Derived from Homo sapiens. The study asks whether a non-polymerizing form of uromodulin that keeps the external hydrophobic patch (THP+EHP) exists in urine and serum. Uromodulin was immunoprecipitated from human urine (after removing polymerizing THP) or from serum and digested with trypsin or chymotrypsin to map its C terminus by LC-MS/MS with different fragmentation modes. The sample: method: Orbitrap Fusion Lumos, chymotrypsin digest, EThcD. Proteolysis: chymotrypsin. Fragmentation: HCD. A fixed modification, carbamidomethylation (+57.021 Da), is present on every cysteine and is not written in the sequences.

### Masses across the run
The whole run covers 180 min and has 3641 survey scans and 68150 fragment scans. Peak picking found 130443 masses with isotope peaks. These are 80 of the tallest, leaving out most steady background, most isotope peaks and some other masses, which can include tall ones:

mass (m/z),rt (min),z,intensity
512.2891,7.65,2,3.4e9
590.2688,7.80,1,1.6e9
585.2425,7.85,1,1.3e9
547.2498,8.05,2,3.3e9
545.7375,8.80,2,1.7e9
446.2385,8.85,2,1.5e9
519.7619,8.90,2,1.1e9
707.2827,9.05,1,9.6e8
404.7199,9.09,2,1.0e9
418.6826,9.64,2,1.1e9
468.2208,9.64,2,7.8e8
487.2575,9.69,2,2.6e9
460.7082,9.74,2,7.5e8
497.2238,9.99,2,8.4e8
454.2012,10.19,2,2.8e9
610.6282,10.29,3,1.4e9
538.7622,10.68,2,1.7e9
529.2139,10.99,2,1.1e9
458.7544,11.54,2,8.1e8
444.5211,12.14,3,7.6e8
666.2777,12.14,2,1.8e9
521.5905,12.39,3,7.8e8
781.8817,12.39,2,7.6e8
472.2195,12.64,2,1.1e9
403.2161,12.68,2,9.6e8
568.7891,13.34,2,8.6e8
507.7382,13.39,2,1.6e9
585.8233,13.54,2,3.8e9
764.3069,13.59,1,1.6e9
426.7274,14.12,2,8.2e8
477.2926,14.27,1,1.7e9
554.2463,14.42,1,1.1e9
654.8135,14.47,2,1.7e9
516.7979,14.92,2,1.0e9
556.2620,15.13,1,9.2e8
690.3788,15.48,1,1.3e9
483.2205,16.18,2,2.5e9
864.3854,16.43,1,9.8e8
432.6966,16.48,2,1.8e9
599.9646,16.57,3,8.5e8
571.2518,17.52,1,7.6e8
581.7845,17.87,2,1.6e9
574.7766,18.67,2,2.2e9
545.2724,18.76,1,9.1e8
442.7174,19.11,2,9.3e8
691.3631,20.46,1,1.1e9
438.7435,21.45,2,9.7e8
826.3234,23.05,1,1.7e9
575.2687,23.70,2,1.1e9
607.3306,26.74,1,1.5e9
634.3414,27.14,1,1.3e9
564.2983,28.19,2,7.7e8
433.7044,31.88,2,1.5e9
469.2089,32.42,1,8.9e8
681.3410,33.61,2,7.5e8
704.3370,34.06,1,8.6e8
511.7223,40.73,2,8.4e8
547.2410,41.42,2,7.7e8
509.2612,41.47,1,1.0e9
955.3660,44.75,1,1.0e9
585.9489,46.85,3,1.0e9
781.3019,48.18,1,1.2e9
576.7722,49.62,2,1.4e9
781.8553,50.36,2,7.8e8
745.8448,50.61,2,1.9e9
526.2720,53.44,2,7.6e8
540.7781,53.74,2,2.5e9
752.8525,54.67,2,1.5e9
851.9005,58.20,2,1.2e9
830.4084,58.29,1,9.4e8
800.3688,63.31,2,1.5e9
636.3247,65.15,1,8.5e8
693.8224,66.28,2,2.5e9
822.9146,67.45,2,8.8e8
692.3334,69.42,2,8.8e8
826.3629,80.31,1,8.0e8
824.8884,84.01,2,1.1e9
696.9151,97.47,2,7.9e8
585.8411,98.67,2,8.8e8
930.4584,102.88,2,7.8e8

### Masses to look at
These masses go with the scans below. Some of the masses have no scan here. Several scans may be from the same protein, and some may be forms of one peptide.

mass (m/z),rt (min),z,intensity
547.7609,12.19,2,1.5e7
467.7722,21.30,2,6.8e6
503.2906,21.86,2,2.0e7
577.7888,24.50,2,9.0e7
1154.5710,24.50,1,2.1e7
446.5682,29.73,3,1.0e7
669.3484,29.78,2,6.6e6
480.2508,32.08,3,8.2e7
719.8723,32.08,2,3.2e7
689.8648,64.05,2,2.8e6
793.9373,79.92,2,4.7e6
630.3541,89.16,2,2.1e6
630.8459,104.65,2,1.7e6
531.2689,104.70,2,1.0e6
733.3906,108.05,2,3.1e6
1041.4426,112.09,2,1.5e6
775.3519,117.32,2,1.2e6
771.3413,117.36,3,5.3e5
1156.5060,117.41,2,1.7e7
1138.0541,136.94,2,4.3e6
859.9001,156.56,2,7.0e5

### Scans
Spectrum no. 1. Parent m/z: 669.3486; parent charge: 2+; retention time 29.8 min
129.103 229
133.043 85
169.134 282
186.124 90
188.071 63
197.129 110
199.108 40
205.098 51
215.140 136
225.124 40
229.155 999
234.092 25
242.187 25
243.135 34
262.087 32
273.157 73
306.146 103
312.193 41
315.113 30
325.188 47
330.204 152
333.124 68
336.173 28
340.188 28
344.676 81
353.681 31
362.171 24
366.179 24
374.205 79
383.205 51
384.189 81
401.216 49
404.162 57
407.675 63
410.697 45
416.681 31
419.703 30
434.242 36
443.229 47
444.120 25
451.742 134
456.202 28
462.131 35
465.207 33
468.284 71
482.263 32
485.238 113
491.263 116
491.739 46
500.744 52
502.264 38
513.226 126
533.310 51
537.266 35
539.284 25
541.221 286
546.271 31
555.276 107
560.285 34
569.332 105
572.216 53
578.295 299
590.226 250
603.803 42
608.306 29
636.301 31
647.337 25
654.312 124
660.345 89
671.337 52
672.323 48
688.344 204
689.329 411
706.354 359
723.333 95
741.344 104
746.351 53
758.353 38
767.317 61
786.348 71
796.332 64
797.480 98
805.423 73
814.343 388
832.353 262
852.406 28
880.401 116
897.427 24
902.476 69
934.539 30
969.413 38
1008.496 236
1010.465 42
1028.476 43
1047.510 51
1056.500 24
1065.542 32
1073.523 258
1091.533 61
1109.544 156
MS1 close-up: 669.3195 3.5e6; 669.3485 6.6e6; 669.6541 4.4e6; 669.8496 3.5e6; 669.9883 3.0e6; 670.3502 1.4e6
Likeliest peptide: CTAAHPELKTPL
ID confidence: very high, 99%
Also possible: n/a
Protein: Immunoglobulin alpha-2 heavy chain (P0DOX2) (or a close relative)
Peaks accounted for: 229.155 (y2) | 541.221 (b5) | 1008.496 (b9) | 1109.544 (b10) | 330.204 (y3) | 513.226 (a5) | 880.401 (b8) | 555.276 (b10^2) | 569.332 (int. PELKT) | 797.480 (y7) | 660.345 (parent-H2O^2) | 133.043 (a1) | 468.284 (int. PELK) | 333.124 (b3) | 767.317 (b7) | 1091.533 (b10-H2O) | 404.162 (b4) | 603.803 (b11^2) | 312.193 (y3-H2O) | 262.087 (b2) | 546.271 (b10-H2O^2) | 934.539 (y8) | 315.113 (b3-H2O) | 340.188 (int. PEL) | 852.406 (a8) | 234.092 (a2)

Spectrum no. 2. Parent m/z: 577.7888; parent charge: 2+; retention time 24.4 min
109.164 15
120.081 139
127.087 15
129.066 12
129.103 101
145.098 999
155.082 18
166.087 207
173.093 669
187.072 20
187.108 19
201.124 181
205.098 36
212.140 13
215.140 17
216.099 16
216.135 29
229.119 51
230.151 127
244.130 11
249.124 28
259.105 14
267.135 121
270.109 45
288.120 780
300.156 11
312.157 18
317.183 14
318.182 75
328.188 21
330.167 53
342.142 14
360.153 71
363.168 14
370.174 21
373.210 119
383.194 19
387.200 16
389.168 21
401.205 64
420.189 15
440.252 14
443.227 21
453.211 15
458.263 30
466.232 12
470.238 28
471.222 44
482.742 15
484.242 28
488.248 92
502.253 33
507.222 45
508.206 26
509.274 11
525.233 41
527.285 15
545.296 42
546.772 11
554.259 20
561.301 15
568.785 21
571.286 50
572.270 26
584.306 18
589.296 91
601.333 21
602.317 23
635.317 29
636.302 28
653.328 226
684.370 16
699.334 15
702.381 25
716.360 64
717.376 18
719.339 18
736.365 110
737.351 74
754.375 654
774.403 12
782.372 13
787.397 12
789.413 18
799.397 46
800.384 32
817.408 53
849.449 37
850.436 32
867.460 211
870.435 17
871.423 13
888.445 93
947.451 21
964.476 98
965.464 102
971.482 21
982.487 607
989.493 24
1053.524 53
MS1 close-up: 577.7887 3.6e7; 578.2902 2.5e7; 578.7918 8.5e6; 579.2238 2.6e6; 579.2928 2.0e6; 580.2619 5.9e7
Likeliest peptide: TAN[Deamidated]ITKSGNTF
ID confidence: very high, 99%
Also possible: n/a
Protein: Immunoglobulin alpha-2 heavy chain (P0DOX2) (or a close relative)
Peaks accounted for: 145.098 (a2) | 288.120 (b3) | 173.093 (b2) | 754.375 (y7) | 982.487 (y9) | 653.328 (y6) | 867.460 (y8) | 166.087 (y1) | 201.124 (int. N[Deamidated]I-CO) | 120.081 (imm F) | 230.151 (int. TK) | 267.135 (y2) | 373.210 (a4) | 736.365 (y7-H2O) | 965.464 (y9-NH3) | 964.476 (y9-H2O) | 888.445 (b9) | 737.351 (y7-NH3) | 360.153 (int. SGNT) | 401.205 (b4) | 330.167 (int. N[Deamidated]IT) | 1053.524 (y10) | 229.119 (int. N[Deamidated]I) | 507.222 (y5-H2O) | 270.109 (b3-H2O) | 525.233 (y5) | 849.449 (y8-H2O) | 502.253 (b5) | 850.436 (y8-NH3) | 458.263 (int. N[Deamidated]ITK) | 216.135 (int. KS) | 635.317 (y6-H2O) | 249.124 (y2-H2O) | 636.302 (y6-NH3) | 484.242 (b5-H2O) | 508.206 (y5-NH3) | 989.493 (b10) | 568.785 (parent-H2O^2) | 971.482 (b10-H2O) | 187.072 (int. AN[Deamidated]) | 383.194 (b4-H2O) | 717.376 (b7) | 312.157 (int. N[Deamidated]IT-H2O) | 155.082 (b2-H2O) | 215.140 (int. IT) | 870.435 (b9-H2O) | 387.200 (int. KSGN) | 216.099 (int. NT) | 420.189 (y4-H2O) | 482.742 (y9-H2O^2) | 259.105 (int. SGN) | 363.168 (y3-H2O) | 317.183 (int. TKS) | 871.423 (b9-NH3) | 212.140 (int. TK-H2O) | 774.403 (b8) | 300.156 (int. AN[Deamidated]I)

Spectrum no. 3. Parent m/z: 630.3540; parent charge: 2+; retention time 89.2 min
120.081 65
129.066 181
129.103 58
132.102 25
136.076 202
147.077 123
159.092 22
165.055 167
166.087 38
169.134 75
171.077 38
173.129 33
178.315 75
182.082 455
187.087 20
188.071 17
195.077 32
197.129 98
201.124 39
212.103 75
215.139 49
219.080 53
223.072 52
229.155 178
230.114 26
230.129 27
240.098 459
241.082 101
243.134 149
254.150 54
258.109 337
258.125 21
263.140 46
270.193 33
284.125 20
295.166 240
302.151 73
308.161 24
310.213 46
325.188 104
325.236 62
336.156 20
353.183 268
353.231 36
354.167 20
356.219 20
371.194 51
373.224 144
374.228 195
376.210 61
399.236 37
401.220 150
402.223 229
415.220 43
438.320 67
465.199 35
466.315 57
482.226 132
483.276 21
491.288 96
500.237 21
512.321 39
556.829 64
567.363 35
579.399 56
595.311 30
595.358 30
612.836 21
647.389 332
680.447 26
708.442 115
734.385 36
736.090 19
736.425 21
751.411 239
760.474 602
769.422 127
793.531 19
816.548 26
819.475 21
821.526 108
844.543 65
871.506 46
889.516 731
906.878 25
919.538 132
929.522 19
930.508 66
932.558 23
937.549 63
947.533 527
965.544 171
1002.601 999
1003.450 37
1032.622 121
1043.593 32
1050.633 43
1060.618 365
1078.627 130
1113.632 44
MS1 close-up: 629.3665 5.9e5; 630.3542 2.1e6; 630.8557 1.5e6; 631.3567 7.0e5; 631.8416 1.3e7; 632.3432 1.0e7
Likeliest peptide: EQLELRPVLY
ID confidence: very high, 99%
Also possible: n/a
Protein: Complement C4-A (C4A, P0C0L4) (or a close relative)
Peaks accounted for: 1002.601 (y8) | 889.516 (y7) | 760.474 (y6) | 947.533 (b8-H2O) | 240.098 (b2-H2O) | 182.082 (y1) | 1060.618 (b9-H2O) | 258.109 (b2) | 647.389 (y5) | 353.183 (b3-H2O) | 295.166 (y2) | 751.411 (b6-H2O) | 136.076 (imm Y) | 965.544 (b8) | 243.134 (int. LE) | 482.226 (b4-H2O) | 1078.627 (b9) | 769.422 (b6) | 241.082 (b2-NH3) | 197.129 (int. PV) | 491.288 (y4) | 169.134 (int. PV-CO) | 556.829 (y9-H2O^2) | 937.549 (a8) | 376.210 (b6-H2O^2) | 466.315 (int. LRPV) | 371.194 (b3) | 215.139 (int. LE-CO) | 310.213 (int. PVL) | 871.506 (y7-H2O) | 1113.632 (y9-NH3) | 1050.633 (a9) | 512.321 (int. LELR) | 399.236 (int. ELR) | 353.231 (int. RPV) | 270.193 (int. LR) | 595.311 (b5-H2O) | 230.114 (a2) | 483.276 (b8^2) | 500.237 (b4) | 354.167 (b3-NH3) | 356.219 (int. LEL)

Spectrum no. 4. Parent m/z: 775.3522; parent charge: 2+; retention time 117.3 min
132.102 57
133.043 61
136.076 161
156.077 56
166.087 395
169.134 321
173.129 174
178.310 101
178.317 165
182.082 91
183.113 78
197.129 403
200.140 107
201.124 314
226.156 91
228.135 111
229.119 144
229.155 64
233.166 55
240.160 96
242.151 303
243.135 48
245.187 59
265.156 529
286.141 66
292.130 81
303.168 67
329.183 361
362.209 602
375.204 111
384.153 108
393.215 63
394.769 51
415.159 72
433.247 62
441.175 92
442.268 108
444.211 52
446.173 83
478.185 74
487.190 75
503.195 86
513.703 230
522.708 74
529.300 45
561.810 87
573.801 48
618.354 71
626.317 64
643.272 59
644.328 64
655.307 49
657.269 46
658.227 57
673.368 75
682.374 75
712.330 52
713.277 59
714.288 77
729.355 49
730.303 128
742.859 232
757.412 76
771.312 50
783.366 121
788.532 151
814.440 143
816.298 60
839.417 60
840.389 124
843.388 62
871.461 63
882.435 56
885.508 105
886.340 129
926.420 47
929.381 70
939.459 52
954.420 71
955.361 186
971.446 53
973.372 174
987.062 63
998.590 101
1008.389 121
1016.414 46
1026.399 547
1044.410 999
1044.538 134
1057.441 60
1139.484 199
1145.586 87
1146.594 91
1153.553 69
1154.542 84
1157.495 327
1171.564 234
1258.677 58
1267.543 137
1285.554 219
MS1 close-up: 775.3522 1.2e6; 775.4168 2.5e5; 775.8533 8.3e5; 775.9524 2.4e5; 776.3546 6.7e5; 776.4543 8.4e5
Likeliest peptide: DLGCGPGGGDSALQVF
ID confidence: very high, 99%
Also possible: n/a
Protein: Complement C4-A (C4A, P0C0L4) (or a close relative)
Peaks accounted for: 1044.410 (b12) | 1026.399 (b12-H2O) | 265.156 (y2) | 166.087 (y1) | 1157.495 (b13) | 201.124 (a2) | 1285.554 (b14) | 1139.484 (b13-H2O) | 955.361 (b11-H2O) | 973.372 (b11) | 229.119 (b2) | 1267.543 (b14-H2O) | 886.340 (b10) | 375.204 (y3-H2O) | 384.153 (int. PGGGD) | 503.195 (b5) | 446.173 (b4) | 714.288 (b8) | 286.141 (b3) | 393.215 (y3) | 133.043 (imm C(cam)) | 771.312 (b9) | 1016.414 (a12) | 657.269 (b7)

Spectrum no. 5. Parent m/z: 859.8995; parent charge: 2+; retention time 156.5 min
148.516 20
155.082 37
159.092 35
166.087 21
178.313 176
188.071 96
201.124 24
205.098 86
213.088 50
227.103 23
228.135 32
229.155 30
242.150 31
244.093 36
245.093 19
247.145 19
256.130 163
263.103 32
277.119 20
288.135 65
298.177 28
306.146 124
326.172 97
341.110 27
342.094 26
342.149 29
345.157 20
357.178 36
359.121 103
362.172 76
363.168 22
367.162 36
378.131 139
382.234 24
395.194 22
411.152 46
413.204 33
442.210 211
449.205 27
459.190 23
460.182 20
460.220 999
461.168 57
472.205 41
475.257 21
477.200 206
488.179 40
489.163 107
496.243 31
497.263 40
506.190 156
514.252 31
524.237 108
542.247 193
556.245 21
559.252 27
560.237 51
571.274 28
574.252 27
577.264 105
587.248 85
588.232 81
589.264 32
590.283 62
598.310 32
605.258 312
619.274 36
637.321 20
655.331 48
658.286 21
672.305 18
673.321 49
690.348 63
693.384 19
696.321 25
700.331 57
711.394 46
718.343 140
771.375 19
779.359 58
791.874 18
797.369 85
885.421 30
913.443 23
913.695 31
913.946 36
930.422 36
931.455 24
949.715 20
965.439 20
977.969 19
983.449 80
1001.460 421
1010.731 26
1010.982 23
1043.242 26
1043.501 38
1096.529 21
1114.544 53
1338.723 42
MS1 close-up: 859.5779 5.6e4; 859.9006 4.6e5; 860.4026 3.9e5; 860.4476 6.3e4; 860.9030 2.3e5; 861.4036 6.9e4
Likeliest peptide: QDDFVIPDISEPGTW
ID confidence: very high, 99%
Also possible: n/a
Protein: Complement C4-A (C4A, P0C0L4) (or a close relative)
Peaks accounted for: 460.220 (y4) | 1001.460 (y9) | 605.258 (b5) | 442.210 (y4-H2O) | 477.200 (int. DDFV) | 542.247 (int. PDISE) | 256.130 (int. PGT) | 506.190 (b4) | 718.343 (b6) | 378.131 (int. DDF) | 306.146 (y2) | 489.163 (b4-NH3) | 577.264 (a5) | 359.121 (b3) | 326.172 (int. IPD) | 205.098 (y1) | 587.248 (b5-H2O) | 588.232 (b5-NH3) | 983.449 (y9-H2O) | 362.172 (int. DFV) | 288.135 (y2-H2O) | 690.348 (a6) | 700.331 (b6-H2O) | 1114.544 (y10) | 213.088 (int. PD) | 488.179 (b4-H2O) | 1043.501 (b9) | 155.082 (int. PG) | 244.093 (b2) | 930.422 (b8) | 159.092 (imm W) | 413.204 (int. PDIS) | 589.264 (y5) | 263.103 (int. DF) | 341.110 (b3-H2O) | 342.094 (b3-NH3) | 201.124 (int. IS) | 227.103 (int. EP) | 363.168 (y3) | 1096.529 (y10-H2O) | 658.286 (y6-H2O) | 475.257 (int. DFVI) | 345.157 (y3-H2O) | 247.145 (int. FV) | 771.375 (y7-H2O)

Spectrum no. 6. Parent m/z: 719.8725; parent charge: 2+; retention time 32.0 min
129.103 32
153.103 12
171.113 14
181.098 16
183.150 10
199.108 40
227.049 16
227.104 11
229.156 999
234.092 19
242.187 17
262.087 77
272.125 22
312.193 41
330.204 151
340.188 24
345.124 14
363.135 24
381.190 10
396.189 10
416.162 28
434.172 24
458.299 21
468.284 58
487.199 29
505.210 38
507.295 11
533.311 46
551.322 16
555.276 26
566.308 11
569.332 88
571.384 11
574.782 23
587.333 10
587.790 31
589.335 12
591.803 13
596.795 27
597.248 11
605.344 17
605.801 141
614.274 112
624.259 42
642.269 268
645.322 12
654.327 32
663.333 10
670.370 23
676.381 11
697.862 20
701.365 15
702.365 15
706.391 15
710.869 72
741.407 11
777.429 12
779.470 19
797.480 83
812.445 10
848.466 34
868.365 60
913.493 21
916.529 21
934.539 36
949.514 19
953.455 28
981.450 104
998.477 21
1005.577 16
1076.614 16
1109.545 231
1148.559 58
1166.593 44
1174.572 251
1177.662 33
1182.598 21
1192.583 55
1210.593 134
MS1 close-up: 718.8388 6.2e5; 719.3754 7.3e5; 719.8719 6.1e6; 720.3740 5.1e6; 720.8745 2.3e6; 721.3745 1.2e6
Relative to scan 1, this peptide measures about 101.05 Da heavier. The peaks in common include scan 1's y2, y3, y7 and y8. Shifted by that mass: scan 1's b2 to 363.135 (b3 here), b3 to 434.172 (b4 here), b4 to 505.210 (b5 here), b5 to 642.269 (b6 here), b7 to 868.365 (b8 here).
Likeliest peptide: TCTAAHPELKTPL
ID confidence: very high, 99%
Also possible: n/a
Protein: Immunoglobulin alpha-2 heavy chain (P0DOX2) (or a close relative)
Peaks accounted for: 229.156 (y2) | 642.269 (b6) | 1109.545 (b10) | 330.204 (y3) | 605.801 (b11^2) | 1210.593 (b11) | 614.274 (a6) | 981.450 (b9) | 569.332 (int. PELKT) | 797.480 (y7) | 262.087 (b2) | 710.869 (parent-H2O^2) | 868.365 (b8) | 468.284 (int. PELK) | 1192.583 (b11-H2O) | 624.259 (b6-H2O) | 312.193 (y3-H2O) | 199.108 (int. TP) | 505.210 (b5) | 934.539 (y8) | 1177.662 (y11) | 654.327 (b12^2) | 487.199 (b5-H2O) | 416.162 (b4-H2O) | 953.455 (a9) | 596.795 (b11-H2O^2) | 555.276 (b10^2) | 434.172 (b4) | 340.188 (int. PEL) | 363.135 (b3) | 458.299 (y4) | 1182.598 (a11) | 916.529 (y8-H2O) | 779.470 (y7-H2O) | 234.092 (a2) | 242.187 (int. LK) | 181.098 (int. TP-H2O) | 1076.614 (y10) | 1005.577 (y9) | 171.113 (int. TP-CO) | 345.124 (b3-H2O) | 645.322 (b12-H2O^2) | 589.335 (y11^2) | 227.104 (int. PE) | 571.384 (y5) | 381.190 (int. TAAH)

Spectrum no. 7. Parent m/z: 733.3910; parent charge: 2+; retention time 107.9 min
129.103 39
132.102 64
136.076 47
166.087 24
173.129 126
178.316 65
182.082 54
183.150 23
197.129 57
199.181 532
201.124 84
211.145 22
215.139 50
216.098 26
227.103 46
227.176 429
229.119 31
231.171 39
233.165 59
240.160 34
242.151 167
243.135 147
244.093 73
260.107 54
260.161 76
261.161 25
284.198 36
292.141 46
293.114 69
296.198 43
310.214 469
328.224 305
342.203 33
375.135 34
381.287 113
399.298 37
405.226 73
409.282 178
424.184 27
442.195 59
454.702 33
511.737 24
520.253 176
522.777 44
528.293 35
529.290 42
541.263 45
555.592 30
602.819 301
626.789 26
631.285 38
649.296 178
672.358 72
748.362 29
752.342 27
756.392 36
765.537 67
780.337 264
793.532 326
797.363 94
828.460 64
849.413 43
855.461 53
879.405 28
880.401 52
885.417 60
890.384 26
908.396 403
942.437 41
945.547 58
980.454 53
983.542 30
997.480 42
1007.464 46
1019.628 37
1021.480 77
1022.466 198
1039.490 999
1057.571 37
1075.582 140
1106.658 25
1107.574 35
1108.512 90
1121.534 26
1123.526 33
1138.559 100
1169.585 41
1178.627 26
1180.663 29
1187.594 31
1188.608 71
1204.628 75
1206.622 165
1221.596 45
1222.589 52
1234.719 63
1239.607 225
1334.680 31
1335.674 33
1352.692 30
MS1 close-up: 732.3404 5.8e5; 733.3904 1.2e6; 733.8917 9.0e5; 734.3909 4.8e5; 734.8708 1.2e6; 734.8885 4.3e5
Likeliest peptide: ILTVPGHLDEMQL
ID confidence: very high, 99%
Also possible: n/a
Protein: Complement C4-A (C4A, P0C0L4) (or a close relative)
Peaks accounted for: 1039.490 (y9) | 199.181 (a2) | 310.214 (b3-H2O) | 227.176 (b2) | 328.224 (b3) | 1239.607 (y11) | 1022.466 (y9-NH3) | 649.296 (int. PGHLDE) | 409.282 (b4-H2O) | 520.253 (int. PGHLD) | 242.151 (y2-H2O) | 1206.622 (b11) | 243.135 (y2-NH3) | 1075.582 (b10) | 173.129 (int. TV-CO) | 1138.559 (y10) | 201.124 (int. TV) | 1021.480 (y9-H2O) | 260.161 (y2) | 405.226 (int. PGHL) | 1188.608 (b11-H2O) | 132.102 (y1) | 885.417 (y7) | 197.129 (int. VP) | 260.107 (int. MQ) | 1222.589 (y11-NH3) | 215.139 (int. LT) | 292.141 (int. PGH) | 1221.596 (y11-H2O) | 529.290 (b10-H2O^2) | 942.437 (y8) | 1057.571 (b10-H2O) | 1335.674 (y12-NH3) | 1334.680 (b12) | 229.119 (int. LD) | 1352.692 (y12) | 748.362 (y6) | 1178.627 (a11) | 1121.534 (y10-NH3) | 511.737 (y9-NH3^2)

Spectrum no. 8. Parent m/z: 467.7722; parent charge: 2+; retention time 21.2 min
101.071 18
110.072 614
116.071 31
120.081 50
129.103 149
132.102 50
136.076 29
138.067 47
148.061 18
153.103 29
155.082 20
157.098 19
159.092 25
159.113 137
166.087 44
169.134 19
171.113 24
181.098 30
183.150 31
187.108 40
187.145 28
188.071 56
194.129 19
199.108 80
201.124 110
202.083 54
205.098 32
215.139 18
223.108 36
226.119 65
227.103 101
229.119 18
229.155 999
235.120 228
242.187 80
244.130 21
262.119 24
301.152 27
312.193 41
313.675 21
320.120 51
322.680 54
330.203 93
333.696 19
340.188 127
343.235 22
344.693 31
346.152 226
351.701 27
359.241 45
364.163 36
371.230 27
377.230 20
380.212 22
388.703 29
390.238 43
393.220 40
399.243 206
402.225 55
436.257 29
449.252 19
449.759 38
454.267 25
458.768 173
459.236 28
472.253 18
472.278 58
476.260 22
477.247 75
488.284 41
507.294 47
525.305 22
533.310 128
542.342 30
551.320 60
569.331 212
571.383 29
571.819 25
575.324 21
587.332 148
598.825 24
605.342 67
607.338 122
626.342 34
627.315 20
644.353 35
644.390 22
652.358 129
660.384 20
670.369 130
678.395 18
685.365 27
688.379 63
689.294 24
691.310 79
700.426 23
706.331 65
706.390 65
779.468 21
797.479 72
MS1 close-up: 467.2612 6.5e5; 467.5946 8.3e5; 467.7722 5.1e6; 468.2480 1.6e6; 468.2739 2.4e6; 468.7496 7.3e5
Compared with scan 1, the neutral mass is about 403.15 Da lighter. Shared peaks include scan 1's y2, y3 and y7. Shifted by that mass, divided by the ion's charge: scan 1's b7 to 364.163 (b3 here), b8 to 477.247 (b4 here), b9 to 605.342 (b5 here), b10 to 706.390 (b6 here), b11^2 to 402.225 (b7^2 here).
Likeliest peptide: HPELKTPL
ID confidence: very high, 99%
Also possible: n/a
Protein: Immunoglobulin alpha-2 heavy chain (P0DOX2) (or a close relative)
Peaks accounted for: 229.155 (y2) | 110.072 (imm H) | 235.120 (b2) | 346.152 (b3-H2O) | 569.331 (int. PELKT) | 399.243 (y7^2) | 458.768 (parent-H2O^2) | 587.332 (b5-H2O) | 340.188 (int. PEL) | 227.103 (int. PE) | 330.203 (y3) | 242.187 (int. LK) | 199.108 (int. TP) | 477.247 (b4) | 797.479 (y7) | 605.342 (b5) | 706.390 (b6) | 688.379 (b6-H2O) | 472.278 (int. ELKT) | 402.225 (b7^2) | 132.102 (y1) | 390.238 (y7-H2O^2) | 312.193 (y3-H2O) | 393.220 (b7-H2O^2) | 364.163 (b3) | 344.693 (b6-H2O^2) | 181.098 (int. TP-H2O) | 571.383 (y5) | 459.236 (b4-H2O) | 371.230 (int. ELK) | 171.113 (int. TP-CO) | 700.426 (y6) | 343.235 (int. LKT) | 779.468 (y7-H2O) | 449.252 (a4) | 678.395 (a6)

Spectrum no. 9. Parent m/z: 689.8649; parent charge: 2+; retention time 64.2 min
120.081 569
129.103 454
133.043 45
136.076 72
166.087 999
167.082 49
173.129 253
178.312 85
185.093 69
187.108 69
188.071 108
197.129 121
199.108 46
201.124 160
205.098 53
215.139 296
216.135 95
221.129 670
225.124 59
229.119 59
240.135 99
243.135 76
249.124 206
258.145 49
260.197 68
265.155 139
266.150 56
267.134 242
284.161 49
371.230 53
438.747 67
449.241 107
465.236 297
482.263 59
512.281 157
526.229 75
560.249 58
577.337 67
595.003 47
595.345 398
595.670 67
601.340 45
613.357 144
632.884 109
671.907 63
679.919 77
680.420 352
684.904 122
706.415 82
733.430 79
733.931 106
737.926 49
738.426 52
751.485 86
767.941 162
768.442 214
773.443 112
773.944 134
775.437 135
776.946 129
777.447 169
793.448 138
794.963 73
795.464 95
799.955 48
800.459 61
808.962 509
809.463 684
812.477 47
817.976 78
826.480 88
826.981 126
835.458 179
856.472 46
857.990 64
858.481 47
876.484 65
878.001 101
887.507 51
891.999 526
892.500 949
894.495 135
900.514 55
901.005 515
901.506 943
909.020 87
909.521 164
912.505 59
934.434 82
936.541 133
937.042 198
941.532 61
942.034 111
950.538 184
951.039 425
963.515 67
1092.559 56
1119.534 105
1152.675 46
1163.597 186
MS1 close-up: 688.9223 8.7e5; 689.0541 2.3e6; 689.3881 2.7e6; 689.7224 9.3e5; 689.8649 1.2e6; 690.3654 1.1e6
Likeliest peptide: SKAEFQDALEKL
ID confidence: moderate, 80%
Also possible: n/a
Protein: Complement C4-A (C4A, P0C0L4) (or a close relative), if the peptide is right
Peaks accounted for: 120.081 (imm F) | 1163.597 (y10) | 1119.534 (b10) | 216.135 (b2) | 260.197 (y2) | 963.515 (y8) | 482.263 (y8^2) | 1092.559 (y9) | 371.230 (y3-H2O) | 199.108 (b2-NH3)

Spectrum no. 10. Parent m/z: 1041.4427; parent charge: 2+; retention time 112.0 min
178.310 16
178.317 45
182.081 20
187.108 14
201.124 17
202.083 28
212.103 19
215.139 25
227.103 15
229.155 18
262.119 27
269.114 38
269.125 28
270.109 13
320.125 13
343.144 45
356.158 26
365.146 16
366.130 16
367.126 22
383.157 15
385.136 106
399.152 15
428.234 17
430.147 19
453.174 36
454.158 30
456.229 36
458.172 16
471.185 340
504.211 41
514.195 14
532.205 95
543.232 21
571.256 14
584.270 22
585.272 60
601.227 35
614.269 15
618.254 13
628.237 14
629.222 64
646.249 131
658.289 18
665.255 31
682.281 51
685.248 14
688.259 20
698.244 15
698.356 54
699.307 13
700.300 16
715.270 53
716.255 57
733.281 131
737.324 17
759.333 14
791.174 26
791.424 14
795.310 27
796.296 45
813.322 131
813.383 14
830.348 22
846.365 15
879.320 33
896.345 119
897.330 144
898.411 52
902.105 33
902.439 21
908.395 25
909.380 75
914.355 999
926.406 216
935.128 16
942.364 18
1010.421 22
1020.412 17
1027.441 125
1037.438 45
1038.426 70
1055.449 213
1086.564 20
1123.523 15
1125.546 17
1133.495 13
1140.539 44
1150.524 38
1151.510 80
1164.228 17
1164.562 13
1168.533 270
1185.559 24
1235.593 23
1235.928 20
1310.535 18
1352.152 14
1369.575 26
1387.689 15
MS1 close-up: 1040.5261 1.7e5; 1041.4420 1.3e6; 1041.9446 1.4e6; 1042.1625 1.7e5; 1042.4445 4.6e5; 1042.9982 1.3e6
Likeliest peptide: EIPGNSDPNMIPDGDFNSY
ID confidence: high, 90%
Also possible: n/a
Protein: Complement C4-A (C4A, P0C0L4) (or a close relative)
Peaks accounted for: 914.355 (y8) | 471.185 (int. PGNSD) | 1168.533 (b11) | 1055.449 (b10) | 897.330 (y8-NH3) | 646.249 (int. PDGDFN) | 1027.441 (y9) | 896.345 (y8-H2O) | 385.136 (int. PDGD) | 532.205 (int. PDGDF) | 1151.510 (b11-NH3) | 1038.426 (b10-NH3) | 343.144 (int. PNM) | 1037.438 (b10-H2O) | 1140.539 (a11) | 269.114 (y2) | 1150.524 (b11-H2O) | 456.229 (int. PNMI) | 269.125 (int. PGN) | 202.083 (int. NS) | 262.119 (int. FN) | 1369.575 (y12) | 356.158 (int. PGNS) | 215.139 (a2) | 1010.421 (y9-NH3) | 182.081 (y1) | 212.103 (int. PN) | 458.172 (int. DPNM) | 366.130 (y3-NH3) | 365.146 (y3-H2O) | 383.157 (y3) | 685.248 (y6-NH3) | 320.125 (int. GDF) | 270.109 (int. PDG)

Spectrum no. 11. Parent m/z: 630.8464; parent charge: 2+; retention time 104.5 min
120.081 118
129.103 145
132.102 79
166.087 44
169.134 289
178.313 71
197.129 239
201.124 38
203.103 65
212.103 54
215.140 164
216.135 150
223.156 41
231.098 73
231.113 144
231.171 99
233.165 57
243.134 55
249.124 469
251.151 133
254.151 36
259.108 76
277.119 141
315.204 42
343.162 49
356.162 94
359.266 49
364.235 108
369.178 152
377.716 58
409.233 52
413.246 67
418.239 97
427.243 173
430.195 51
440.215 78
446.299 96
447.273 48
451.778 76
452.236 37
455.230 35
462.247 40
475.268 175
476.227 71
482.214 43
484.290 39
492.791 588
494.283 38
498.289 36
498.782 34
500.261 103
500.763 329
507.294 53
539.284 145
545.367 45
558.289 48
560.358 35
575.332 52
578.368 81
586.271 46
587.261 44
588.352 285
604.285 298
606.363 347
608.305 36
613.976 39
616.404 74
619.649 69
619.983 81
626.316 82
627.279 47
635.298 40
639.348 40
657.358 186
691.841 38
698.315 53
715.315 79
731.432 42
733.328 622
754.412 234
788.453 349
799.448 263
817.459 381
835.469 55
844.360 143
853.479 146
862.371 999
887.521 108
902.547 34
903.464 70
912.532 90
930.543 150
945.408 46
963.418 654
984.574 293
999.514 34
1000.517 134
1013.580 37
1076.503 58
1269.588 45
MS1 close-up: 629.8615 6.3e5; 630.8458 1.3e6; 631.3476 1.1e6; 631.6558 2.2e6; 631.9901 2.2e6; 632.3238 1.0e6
Likeliest peptide: EFPVGDAVSKVL
ID confidence: very high, 99%
Also possible: n/a
Protein: Complement C4-A (C4A, P0C0L4) (or a close relative)
Peaks accounted for: 492.791 (y10^2) | 249.124 (a2) | 788.453 (y8) | 984.574 (y10) | 369.178 (int. PVGD) | 539.284 (int. PVGDAV) | 277.119 (b2) | 120.081 (imm F) | 887.521 (y9) | 231.171 (y2) | 446.299 (y4) | 356.162 (b3-H2O) | 132.102 (y1) | 440.215 (int. PVGDA) | 259.108 (b2-H2O) | 616.404 (y6) | 698.315 (b7-H2O) | 359.266 (y3) | 343.162 (int. VGDA) | 627.279 (b6-H2O) | 545.367 (y5) | 731.432 (y7) | 315.204 (int. VSK) | 254.151 (int. PVG) | 455.230 (b4-H2O)

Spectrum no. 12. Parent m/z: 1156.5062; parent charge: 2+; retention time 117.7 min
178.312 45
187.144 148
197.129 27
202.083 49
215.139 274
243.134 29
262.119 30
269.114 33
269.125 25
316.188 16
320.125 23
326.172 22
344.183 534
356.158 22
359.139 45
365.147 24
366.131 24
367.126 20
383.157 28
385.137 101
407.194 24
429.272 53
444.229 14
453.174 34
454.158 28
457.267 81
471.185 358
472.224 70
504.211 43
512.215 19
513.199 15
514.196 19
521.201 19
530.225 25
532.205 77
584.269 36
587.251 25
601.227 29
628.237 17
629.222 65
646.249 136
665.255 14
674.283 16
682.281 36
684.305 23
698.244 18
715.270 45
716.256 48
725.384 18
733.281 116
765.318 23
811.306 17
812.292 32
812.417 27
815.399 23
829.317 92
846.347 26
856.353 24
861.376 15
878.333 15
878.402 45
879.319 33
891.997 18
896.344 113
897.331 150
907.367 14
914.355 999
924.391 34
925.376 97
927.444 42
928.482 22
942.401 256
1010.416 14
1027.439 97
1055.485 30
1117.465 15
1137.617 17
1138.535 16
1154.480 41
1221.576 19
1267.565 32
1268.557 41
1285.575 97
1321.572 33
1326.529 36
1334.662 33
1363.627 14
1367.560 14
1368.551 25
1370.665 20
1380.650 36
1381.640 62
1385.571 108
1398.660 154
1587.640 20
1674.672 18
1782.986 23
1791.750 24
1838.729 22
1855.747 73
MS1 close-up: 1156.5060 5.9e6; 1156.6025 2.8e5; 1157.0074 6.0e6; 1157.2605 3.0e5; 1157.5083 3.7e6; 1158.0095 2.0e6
Compared with scan 10, the neutral mass is about 230.13 Da heavier. Recurring here: that scan's y2, y3, y8 and y9. Moved by the same mass: scan 10's b10 to 1285.575 (b12 here), b11 to 1398.660 (b13 here).
Likeliest peptide: TLEIPGNSDPNM[Oxidation]IPDGDFNSY
ID confidence: very high, 98%
Also possible: n/a
Protein: Complement C4-A (C4A, P0C0L4) (or a close relative)
Peaks accounted for: 914.355 (y8) | 344.183 (b3) | 471.185 (int. PGNSD) | 215.139 (b2) | 1398.660 (b13) | 897.331 (y8-NH3) | 187.144 (a2) | 646.249 (int. PDGDFN) | 896.344 (y8-H2O) | 1385.571 (y12) | 385.137 (int. PDGD) | 1285.575 (b12) | 1027.439 (y9) | 457.267 (b4) | 532.205 (int. PDGDF) | 1855.747 (y17) | 472.224 (int. PNM[Oxidation]I) | 1381.640 (b13-NH3) | 429.272 (a4) | 202.083 (int. NS) | 359.139 (int. PNM[Oxidation]) | 927.444 (b9) | 1268.557 (b12-NH3) | 1380.650 (b13-H2O) | 1321.572 (y12-CH4SO) | 1334.662 (b13-CH4SO) | 269.114 (y2) | 1267.565 (b12-H2O) | 262.119 (int. FN) | 243.134 (int. LE) | 383.157 (y3) | 197.129 (b2-H2O) | 812.417 (b8) | 530.225 (y4) | 1368.551 (y12-NH3) | 269.125 (int. PGN) | 1791.750 (y17-CH4SO) | 365.147 (y3-H2O) | 366.131 (y3-NH3) | 320.125 (int. GDF) | 684.305 (int. PNM[Oxidation]IPD) | 1838.729 (y17-NH3) | 326.172 (b3-H2O) | 356.158 (int. PGNS) | 1370.665 (a13) | 1587.640 (y14) | 1221.576 (b12-CH4SO) | 512.215 (y4-H2O) | 725.384 (b7) | 316.188 (a3) | 1138.535 (b11) | 513.199 (y4-NH3) | 1367.560 (y12-H2O) | 1010.416 (y9-NH3)

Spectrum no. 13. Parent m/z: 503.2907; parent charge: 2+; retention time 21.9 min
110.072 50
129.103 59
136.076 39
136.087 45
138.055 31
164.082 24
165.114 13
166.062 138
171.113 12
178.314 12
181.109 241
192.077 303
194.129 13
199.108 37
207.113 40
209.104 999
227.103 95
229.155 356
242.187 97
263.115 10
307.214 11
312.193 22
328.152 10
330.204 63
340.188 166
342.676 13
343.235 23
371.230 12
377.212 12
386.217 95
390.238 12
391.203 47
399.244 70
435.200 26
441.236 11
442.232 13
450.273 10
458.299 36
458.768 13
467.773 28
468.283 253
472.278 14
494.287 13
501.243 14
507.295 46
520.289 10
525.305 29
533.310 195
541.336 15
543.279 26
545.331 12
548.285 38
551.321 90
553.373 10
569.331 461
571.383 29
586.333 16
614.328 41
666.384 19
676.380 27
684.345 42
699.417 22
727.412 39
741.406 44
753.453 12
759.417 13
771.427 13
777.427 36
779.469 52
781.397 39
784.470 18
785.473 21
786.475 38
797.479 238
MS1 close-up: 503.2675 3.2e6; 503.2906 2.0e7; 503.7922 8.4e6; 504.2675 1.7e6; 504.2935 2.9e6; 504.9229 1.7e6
Relative to scan 8, the neutral mass is about 71.04 Da heavier. Shared peaks include that scan's y2, y3, y5, y7 and y7^2. Shifted by that mass: scan 8's b3 to 435.200 (b4 here), b4 to 548.285 (b5 here), b5 to 676.380 (b6 here), b6 to 777.427 (b7 here).
Likeliest peptide: AHPELKTPL
ID confidence: very high, 99%
Also possible: n/a
Protein: Immunoglobulin alpha-2 heavy chain (P0DOX2) (or a close relative)
Peaks accounted for: 209.104 (b2) | 569.331 (int. PELKT) | 229.155 (y2) | 468.283 (int. PELK) | 181.109 (a2) | 797.479 (y7) | 340.188 (int. PEL) | 242.187 (int. LK) | 227.103 (int. PE) | 399.244 (y7^2) | 330.204 (y3) | 779.469 (y7-H2O) | 110.072 (imm H) | 548.285 (b5) | 199.108 (int. TP) | 777.427 (b7) | 458.299 (y4) | 571.383 (y5) | 467.773 (y8^2) | 676.380 (b6) | 435.200 (b4) | 343.235 (int. LKT) | 312.193 (y3-H2O) | 666.384 (int. PELKTP) | 472.278 (int. ELKT) | 759.417 (b7-H2O) | 494.287 (parent-H2O^2) | 458.768 (y8-H2O^2) | 390.238 (y7-H2O^2) | 371.230 (int. ELK) | 171.113 (int. TP-CO) | 553.373 (y5-H2O) | 520.289 (a5)

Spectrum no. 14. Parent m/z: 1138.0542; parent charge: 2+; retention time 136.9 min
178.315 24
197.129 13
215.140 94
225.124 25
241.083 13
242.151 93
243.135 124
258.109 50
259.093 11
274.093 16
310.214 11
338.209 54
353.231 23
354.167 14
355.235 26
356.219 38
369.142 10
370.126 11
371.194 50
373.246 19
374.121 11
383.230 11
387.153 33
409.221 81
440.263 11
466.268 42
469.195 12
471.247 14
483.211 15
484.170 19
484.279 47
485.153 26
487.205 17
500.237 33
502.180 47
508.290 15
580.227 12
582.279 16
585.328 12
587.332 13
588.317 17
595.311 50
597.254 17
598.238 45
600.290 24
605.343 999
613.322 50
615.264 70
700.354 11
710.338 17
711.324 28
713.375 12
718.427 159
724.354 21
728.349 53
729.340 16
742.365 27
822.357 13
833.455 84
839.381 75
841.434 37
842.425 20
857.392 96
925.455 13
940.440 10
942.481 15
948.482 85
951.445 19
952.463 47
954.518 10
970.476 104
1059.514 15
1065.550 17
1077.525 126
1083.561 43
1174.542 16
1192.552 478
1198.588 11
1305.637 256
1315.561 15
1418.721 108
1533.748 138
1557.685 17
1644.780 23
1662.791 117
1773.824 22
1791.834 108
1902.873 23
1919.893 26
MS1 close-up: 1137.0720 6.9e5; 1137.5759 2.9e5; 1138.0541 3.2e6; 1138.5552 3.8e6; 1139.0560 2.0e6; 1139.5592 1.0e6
Likeliest peptide: EILQEEDLIDEDDIPVRSF
ID confidence: very high, 99%
Also possible: n/a
Protein: Complement C4-A (C4A, P0C0L4) (or a close relative)
Peaks accounted for: 605.343 (y5) | 1192.552 (y10) | 1305.637 (y11) | 718.427 (y6) | 1533.748 (y13) | 1077.525 (y9) | 243.135 (b2) | 1662.791 (y14) | 1791.834 (y15) | 1418.721 (y12) | 970.476 (b8) | 857.392 (b7) | 215.140 (a2) | 242.151 (int. LQ) | 948.482 (y8) | 833.455 (y7) | 409.221 (y3) | 839.381 (b7-H2O) | 338.209 (b3-H2O) | 258.109 (int. QE) | 371.194 (int. LQE) | 595.311 (b5-H2O) | 613.322 (b5) | 952.463 (b8-H2O) | 502.180 (int. QEED) | 484.279 (b4) | 1083.561 (b9) | 466.268 (b4-H2O) | 356.219 (b3) | 387.153 (int. QEE) | 500.237 (int. LQEE) | 742.365 (b6) | 1919.893 (y16) | 355.235 (int. ILQ) | 225.124 (b2-H2O) | 1902.873 (y16-NH3) | 1644.780 (y14-H2O) | 353.231 (int. PVR) | 1773.824 (y15-H2O) | 724.354 (b6-H2O) | 951.445 (y16-H2O^2) | 588.317 (y5-NH3) | 1557.685 (b13) | 1065.550 (b9-H2O) | 487.205 (int. EEDL) | 1174.542 (y10-H2O) | 1059.514 (y9-H2O) | 508.290 (y4) | 942.481 (a8) | 471.247 (int. EDLI) | 241.083 (int. EE-H2O) | 197.129 (int. PV) | 587.332 (y5-H2O) | 585.328 (a5) | 1198.588 (b10) | 440.263 (int. PVRS) | 259.093 (int. EE) | 374.121 (int. EED) | 310.214 (int. IPV) | 369.142 (int. QEE-H2O)

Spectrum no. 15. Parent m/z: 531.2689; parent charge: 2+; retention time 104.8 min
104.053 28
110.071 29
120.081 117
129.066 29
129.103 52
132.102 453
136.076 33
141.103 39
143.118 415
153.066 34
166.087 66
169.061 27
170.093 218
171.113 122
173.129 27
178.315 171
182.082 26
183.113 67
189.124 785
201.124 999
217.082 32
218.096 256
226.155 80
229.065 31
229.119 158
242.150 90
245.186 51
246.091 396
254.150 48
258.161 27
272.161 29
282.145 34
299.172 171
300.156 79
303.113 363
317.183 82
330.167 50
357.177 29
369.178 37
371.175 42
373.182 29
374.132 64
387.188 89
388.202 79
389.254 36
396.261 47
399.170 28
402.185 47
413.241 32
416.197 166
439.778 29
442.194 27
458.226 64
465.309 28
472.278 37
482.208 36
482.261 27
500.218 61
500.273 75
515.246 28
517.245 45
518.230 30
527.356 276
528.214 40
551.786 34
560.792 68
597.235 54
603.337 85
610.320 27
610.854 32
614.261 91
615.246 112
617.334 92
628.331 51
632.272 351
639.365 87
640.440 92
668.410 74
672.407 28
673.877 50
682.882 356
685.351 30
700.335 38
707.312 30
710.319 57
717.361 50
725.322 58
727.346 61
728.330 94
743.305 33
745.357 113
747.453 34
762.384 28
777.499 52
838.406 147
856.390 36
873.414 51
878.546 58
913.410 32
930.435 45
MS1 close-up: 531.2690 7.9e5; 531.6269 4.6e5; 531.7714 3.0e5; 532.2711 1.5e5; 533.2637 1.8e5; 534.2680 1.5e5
Likeliest peptide: NMGITDLQGL
ID confidence: very high, 99%
Also possible: n/a
Protein: Complement C4-A (C4A, P0C0L4) (or a close relative)
Peaks accounted for: 189.124 (y2) | 132.102 (y1) | 246.091 (b2) | 303.113 (b3) | 632.272 (b6) | 218.096 (a2) | 299.172 (y3-H2O) | 416.197 (b4) | 171.113 (y2-H2O) | 745.357 (b7) | 615.246 (b6-NH3) | 728.330 (b7-NH3) | 614.261 (b6-H2O) | 387.188 (int. GITD) | 317.183 (y3) | 300.156 (y3-NH3) | 388.202 (a4) | 458.226 (int. TDLQ) | 500.218 (b5-NH3) | 727.346 (b7-H2O) | 873.414 (b8) | 628.331 (y6-H2O) | 717.361 (a7) | 330.167 (int. ITD) | 254.150 (int. GIT-H2O) | 930.435 (b9) | 517.245 (b5) | 856.390 (b8-NH3) | 413.241 (y4-NH3) | 913.410 (b9-NH3) | 229.065 (b2-NH3) | 272.161 (int. GIT) | 357.177 (int. DLQ) | 104.053 (imm M) | 399.170 (b4-NH3)

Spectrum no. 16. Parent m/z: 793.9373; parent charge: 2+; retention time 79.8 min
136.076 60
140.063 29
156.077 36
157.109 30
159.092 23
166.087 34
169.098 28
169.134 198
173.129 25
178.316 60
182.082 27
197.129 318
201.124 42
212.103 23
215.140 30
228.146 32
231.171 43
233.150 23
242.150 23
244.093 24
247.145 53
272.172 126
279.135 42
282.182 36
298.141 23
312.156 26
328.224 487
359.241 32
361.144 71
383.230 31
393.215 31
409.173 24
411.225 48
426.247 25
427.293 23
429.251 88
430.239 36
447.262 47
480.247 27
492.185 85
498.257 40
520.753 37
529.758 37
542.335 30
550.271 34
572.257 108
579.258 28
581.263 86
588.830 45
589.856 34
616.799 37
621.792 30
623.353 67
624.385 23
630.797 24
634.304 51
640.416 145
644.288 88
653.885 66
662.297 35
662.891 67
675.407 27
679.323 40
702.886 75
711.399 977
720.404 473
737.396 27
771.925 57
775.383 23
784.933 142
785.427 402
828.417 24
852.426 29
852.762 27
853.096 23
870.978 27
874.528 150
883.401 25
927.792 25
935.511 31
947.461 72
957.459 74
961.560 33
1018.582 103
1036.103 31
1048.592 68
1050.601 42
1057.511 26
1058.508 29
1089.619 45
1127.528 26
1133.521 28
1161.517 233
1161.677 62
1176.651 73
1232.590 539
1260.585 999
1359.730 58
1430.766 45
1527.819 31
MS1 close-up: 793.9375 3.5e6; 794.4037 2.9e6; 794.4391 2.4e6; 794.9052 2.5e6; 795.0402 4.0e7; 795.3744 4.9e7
Likeliest peptide: [Gln->pyro-Glu]-QLSVSAGSPHPAIARL
ID confidence: very high, 99%
Also possible: n/a
Protein: Complement C4-A (C4A, P0C0L4) (or a close relative)
Peaks accounted for: 785.427 (parent-NH3^2) | 197.129 (a2) | 874.528 (y8) | 640.416 (y6) | 784.933 (parent-H2O^2) | 1018.582 (y10) | 429.251 (y8-NH3^2) | 1176.651 (y12) | 947.461 (b10) | 411.225 (b4) | 588.830 (y12^2) | 1089.619 (y11) | 498.257 (b5) | 282.182 (int. PAI) | 961.560 (y9) | 359.241 (y3) | 383.230 (a4) | 393.215 (b4-H2O) | 480.247 (b5-H2O) | 312.156 (b3)

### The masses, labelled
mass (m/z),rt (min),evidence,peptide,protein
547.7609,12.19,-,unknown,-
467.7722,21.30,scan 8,HPELKTPL,Immunoglobulin alpha-2 heavy chain (P0DOX2) (or a close relative)
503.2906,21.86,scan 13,AHPELKTPL,Immunoglobulin alpha-2 heavy chain (P0DOX2) (or a close relative)
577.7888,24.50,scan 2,TAN[Deamidated]ITKSGNTF,Immunoglobulin alpha-2 heavy chain (P0DOX2) (or a close relative)
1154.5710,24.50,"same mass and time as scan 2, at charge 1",TAN[Deamidated]ITKSGNTF,Immunoglobulin alpha-2 heavy chain (P0DOX2) (or a close relative)
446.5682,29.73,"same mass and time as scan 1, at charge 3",CTAAHPELKTPL,Immunoglobulin alpha-2 heavy chain (P0DOX2) (or a close relative)
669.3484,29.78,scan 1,CTAAHPELKTPL,Immunoglobulin alpha-2 heavy chain (P0DOX2) (or a close relative)
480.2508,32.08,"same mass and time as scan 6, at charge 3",TCTAAHPELKTPL,Immunoglobulin alpha-2 heavy chain (P0DOX2) (or a close relative)
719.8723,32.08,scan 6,TCTAAHPELKTPL,Immunoglobulin alpha-2 heavy chain (P0DOX2) (or a close relative)
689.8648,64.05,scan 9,SKAEFQDALEKL (uncertain),"C4A (or a close relative), if the peptide is right"
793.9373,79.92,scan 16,[Gln->pyro-Glu]-QLSVSAGSPHPAIARL,C4A (or a close relative)
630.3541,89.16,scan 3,EQLELRPVLY,C4A (or a close relative)
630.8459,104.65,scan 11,EFPVGDAVSKVL,C4A (or a close relative)
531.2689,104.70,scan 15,NMGITDLQGL,C4A (or a close relative)
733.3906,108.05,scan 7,ILTVPGHLDEMQL,C4A (or a close relative)
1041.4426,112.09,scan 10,EIPGNSDPNMIPDGDFNSY,C4A (or a close relative)
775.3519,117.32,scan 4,DLGCGPGGGDSALQVF,C4A (or a close relative)
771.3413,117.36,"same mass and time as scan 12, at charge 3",TLEIPGNSDPNM[Oxidation]IPDGDFNSY,C4A (or a close relative)
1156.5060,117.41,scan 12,TLEIPGNSDPNM[Oxidation]IPDGDFNSY,C4A (or a close relative)
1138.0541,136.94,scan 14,EILQEEDLIDEDDIPVRSF,C4A (or a close relative)
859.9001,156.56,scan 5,QDDFVIPDISEPGTW,C4A (or a close relative)

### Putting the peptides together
- Scans 1, 2, 6, 8 and 13: 5 peptides of Immunoglobulin alpha-2 heavy chain (P0DOX2). These scans cover residues 305-328 of its 455 residues. Each could also come from a close relative.
- Scans 3, 4, 5, 7, 10, 11, 12, 14, 15 and 16: 10 peptides of Complement C4-A (C4A, P0C0L4). These scans cover residues 199-213, 252-264, 327-336, 445-460, 632-647, 759-777, 847-856, 920-931 and 957-977 of its 1744 residues. Each could also come from a close relative. Scan 9 may belong here too.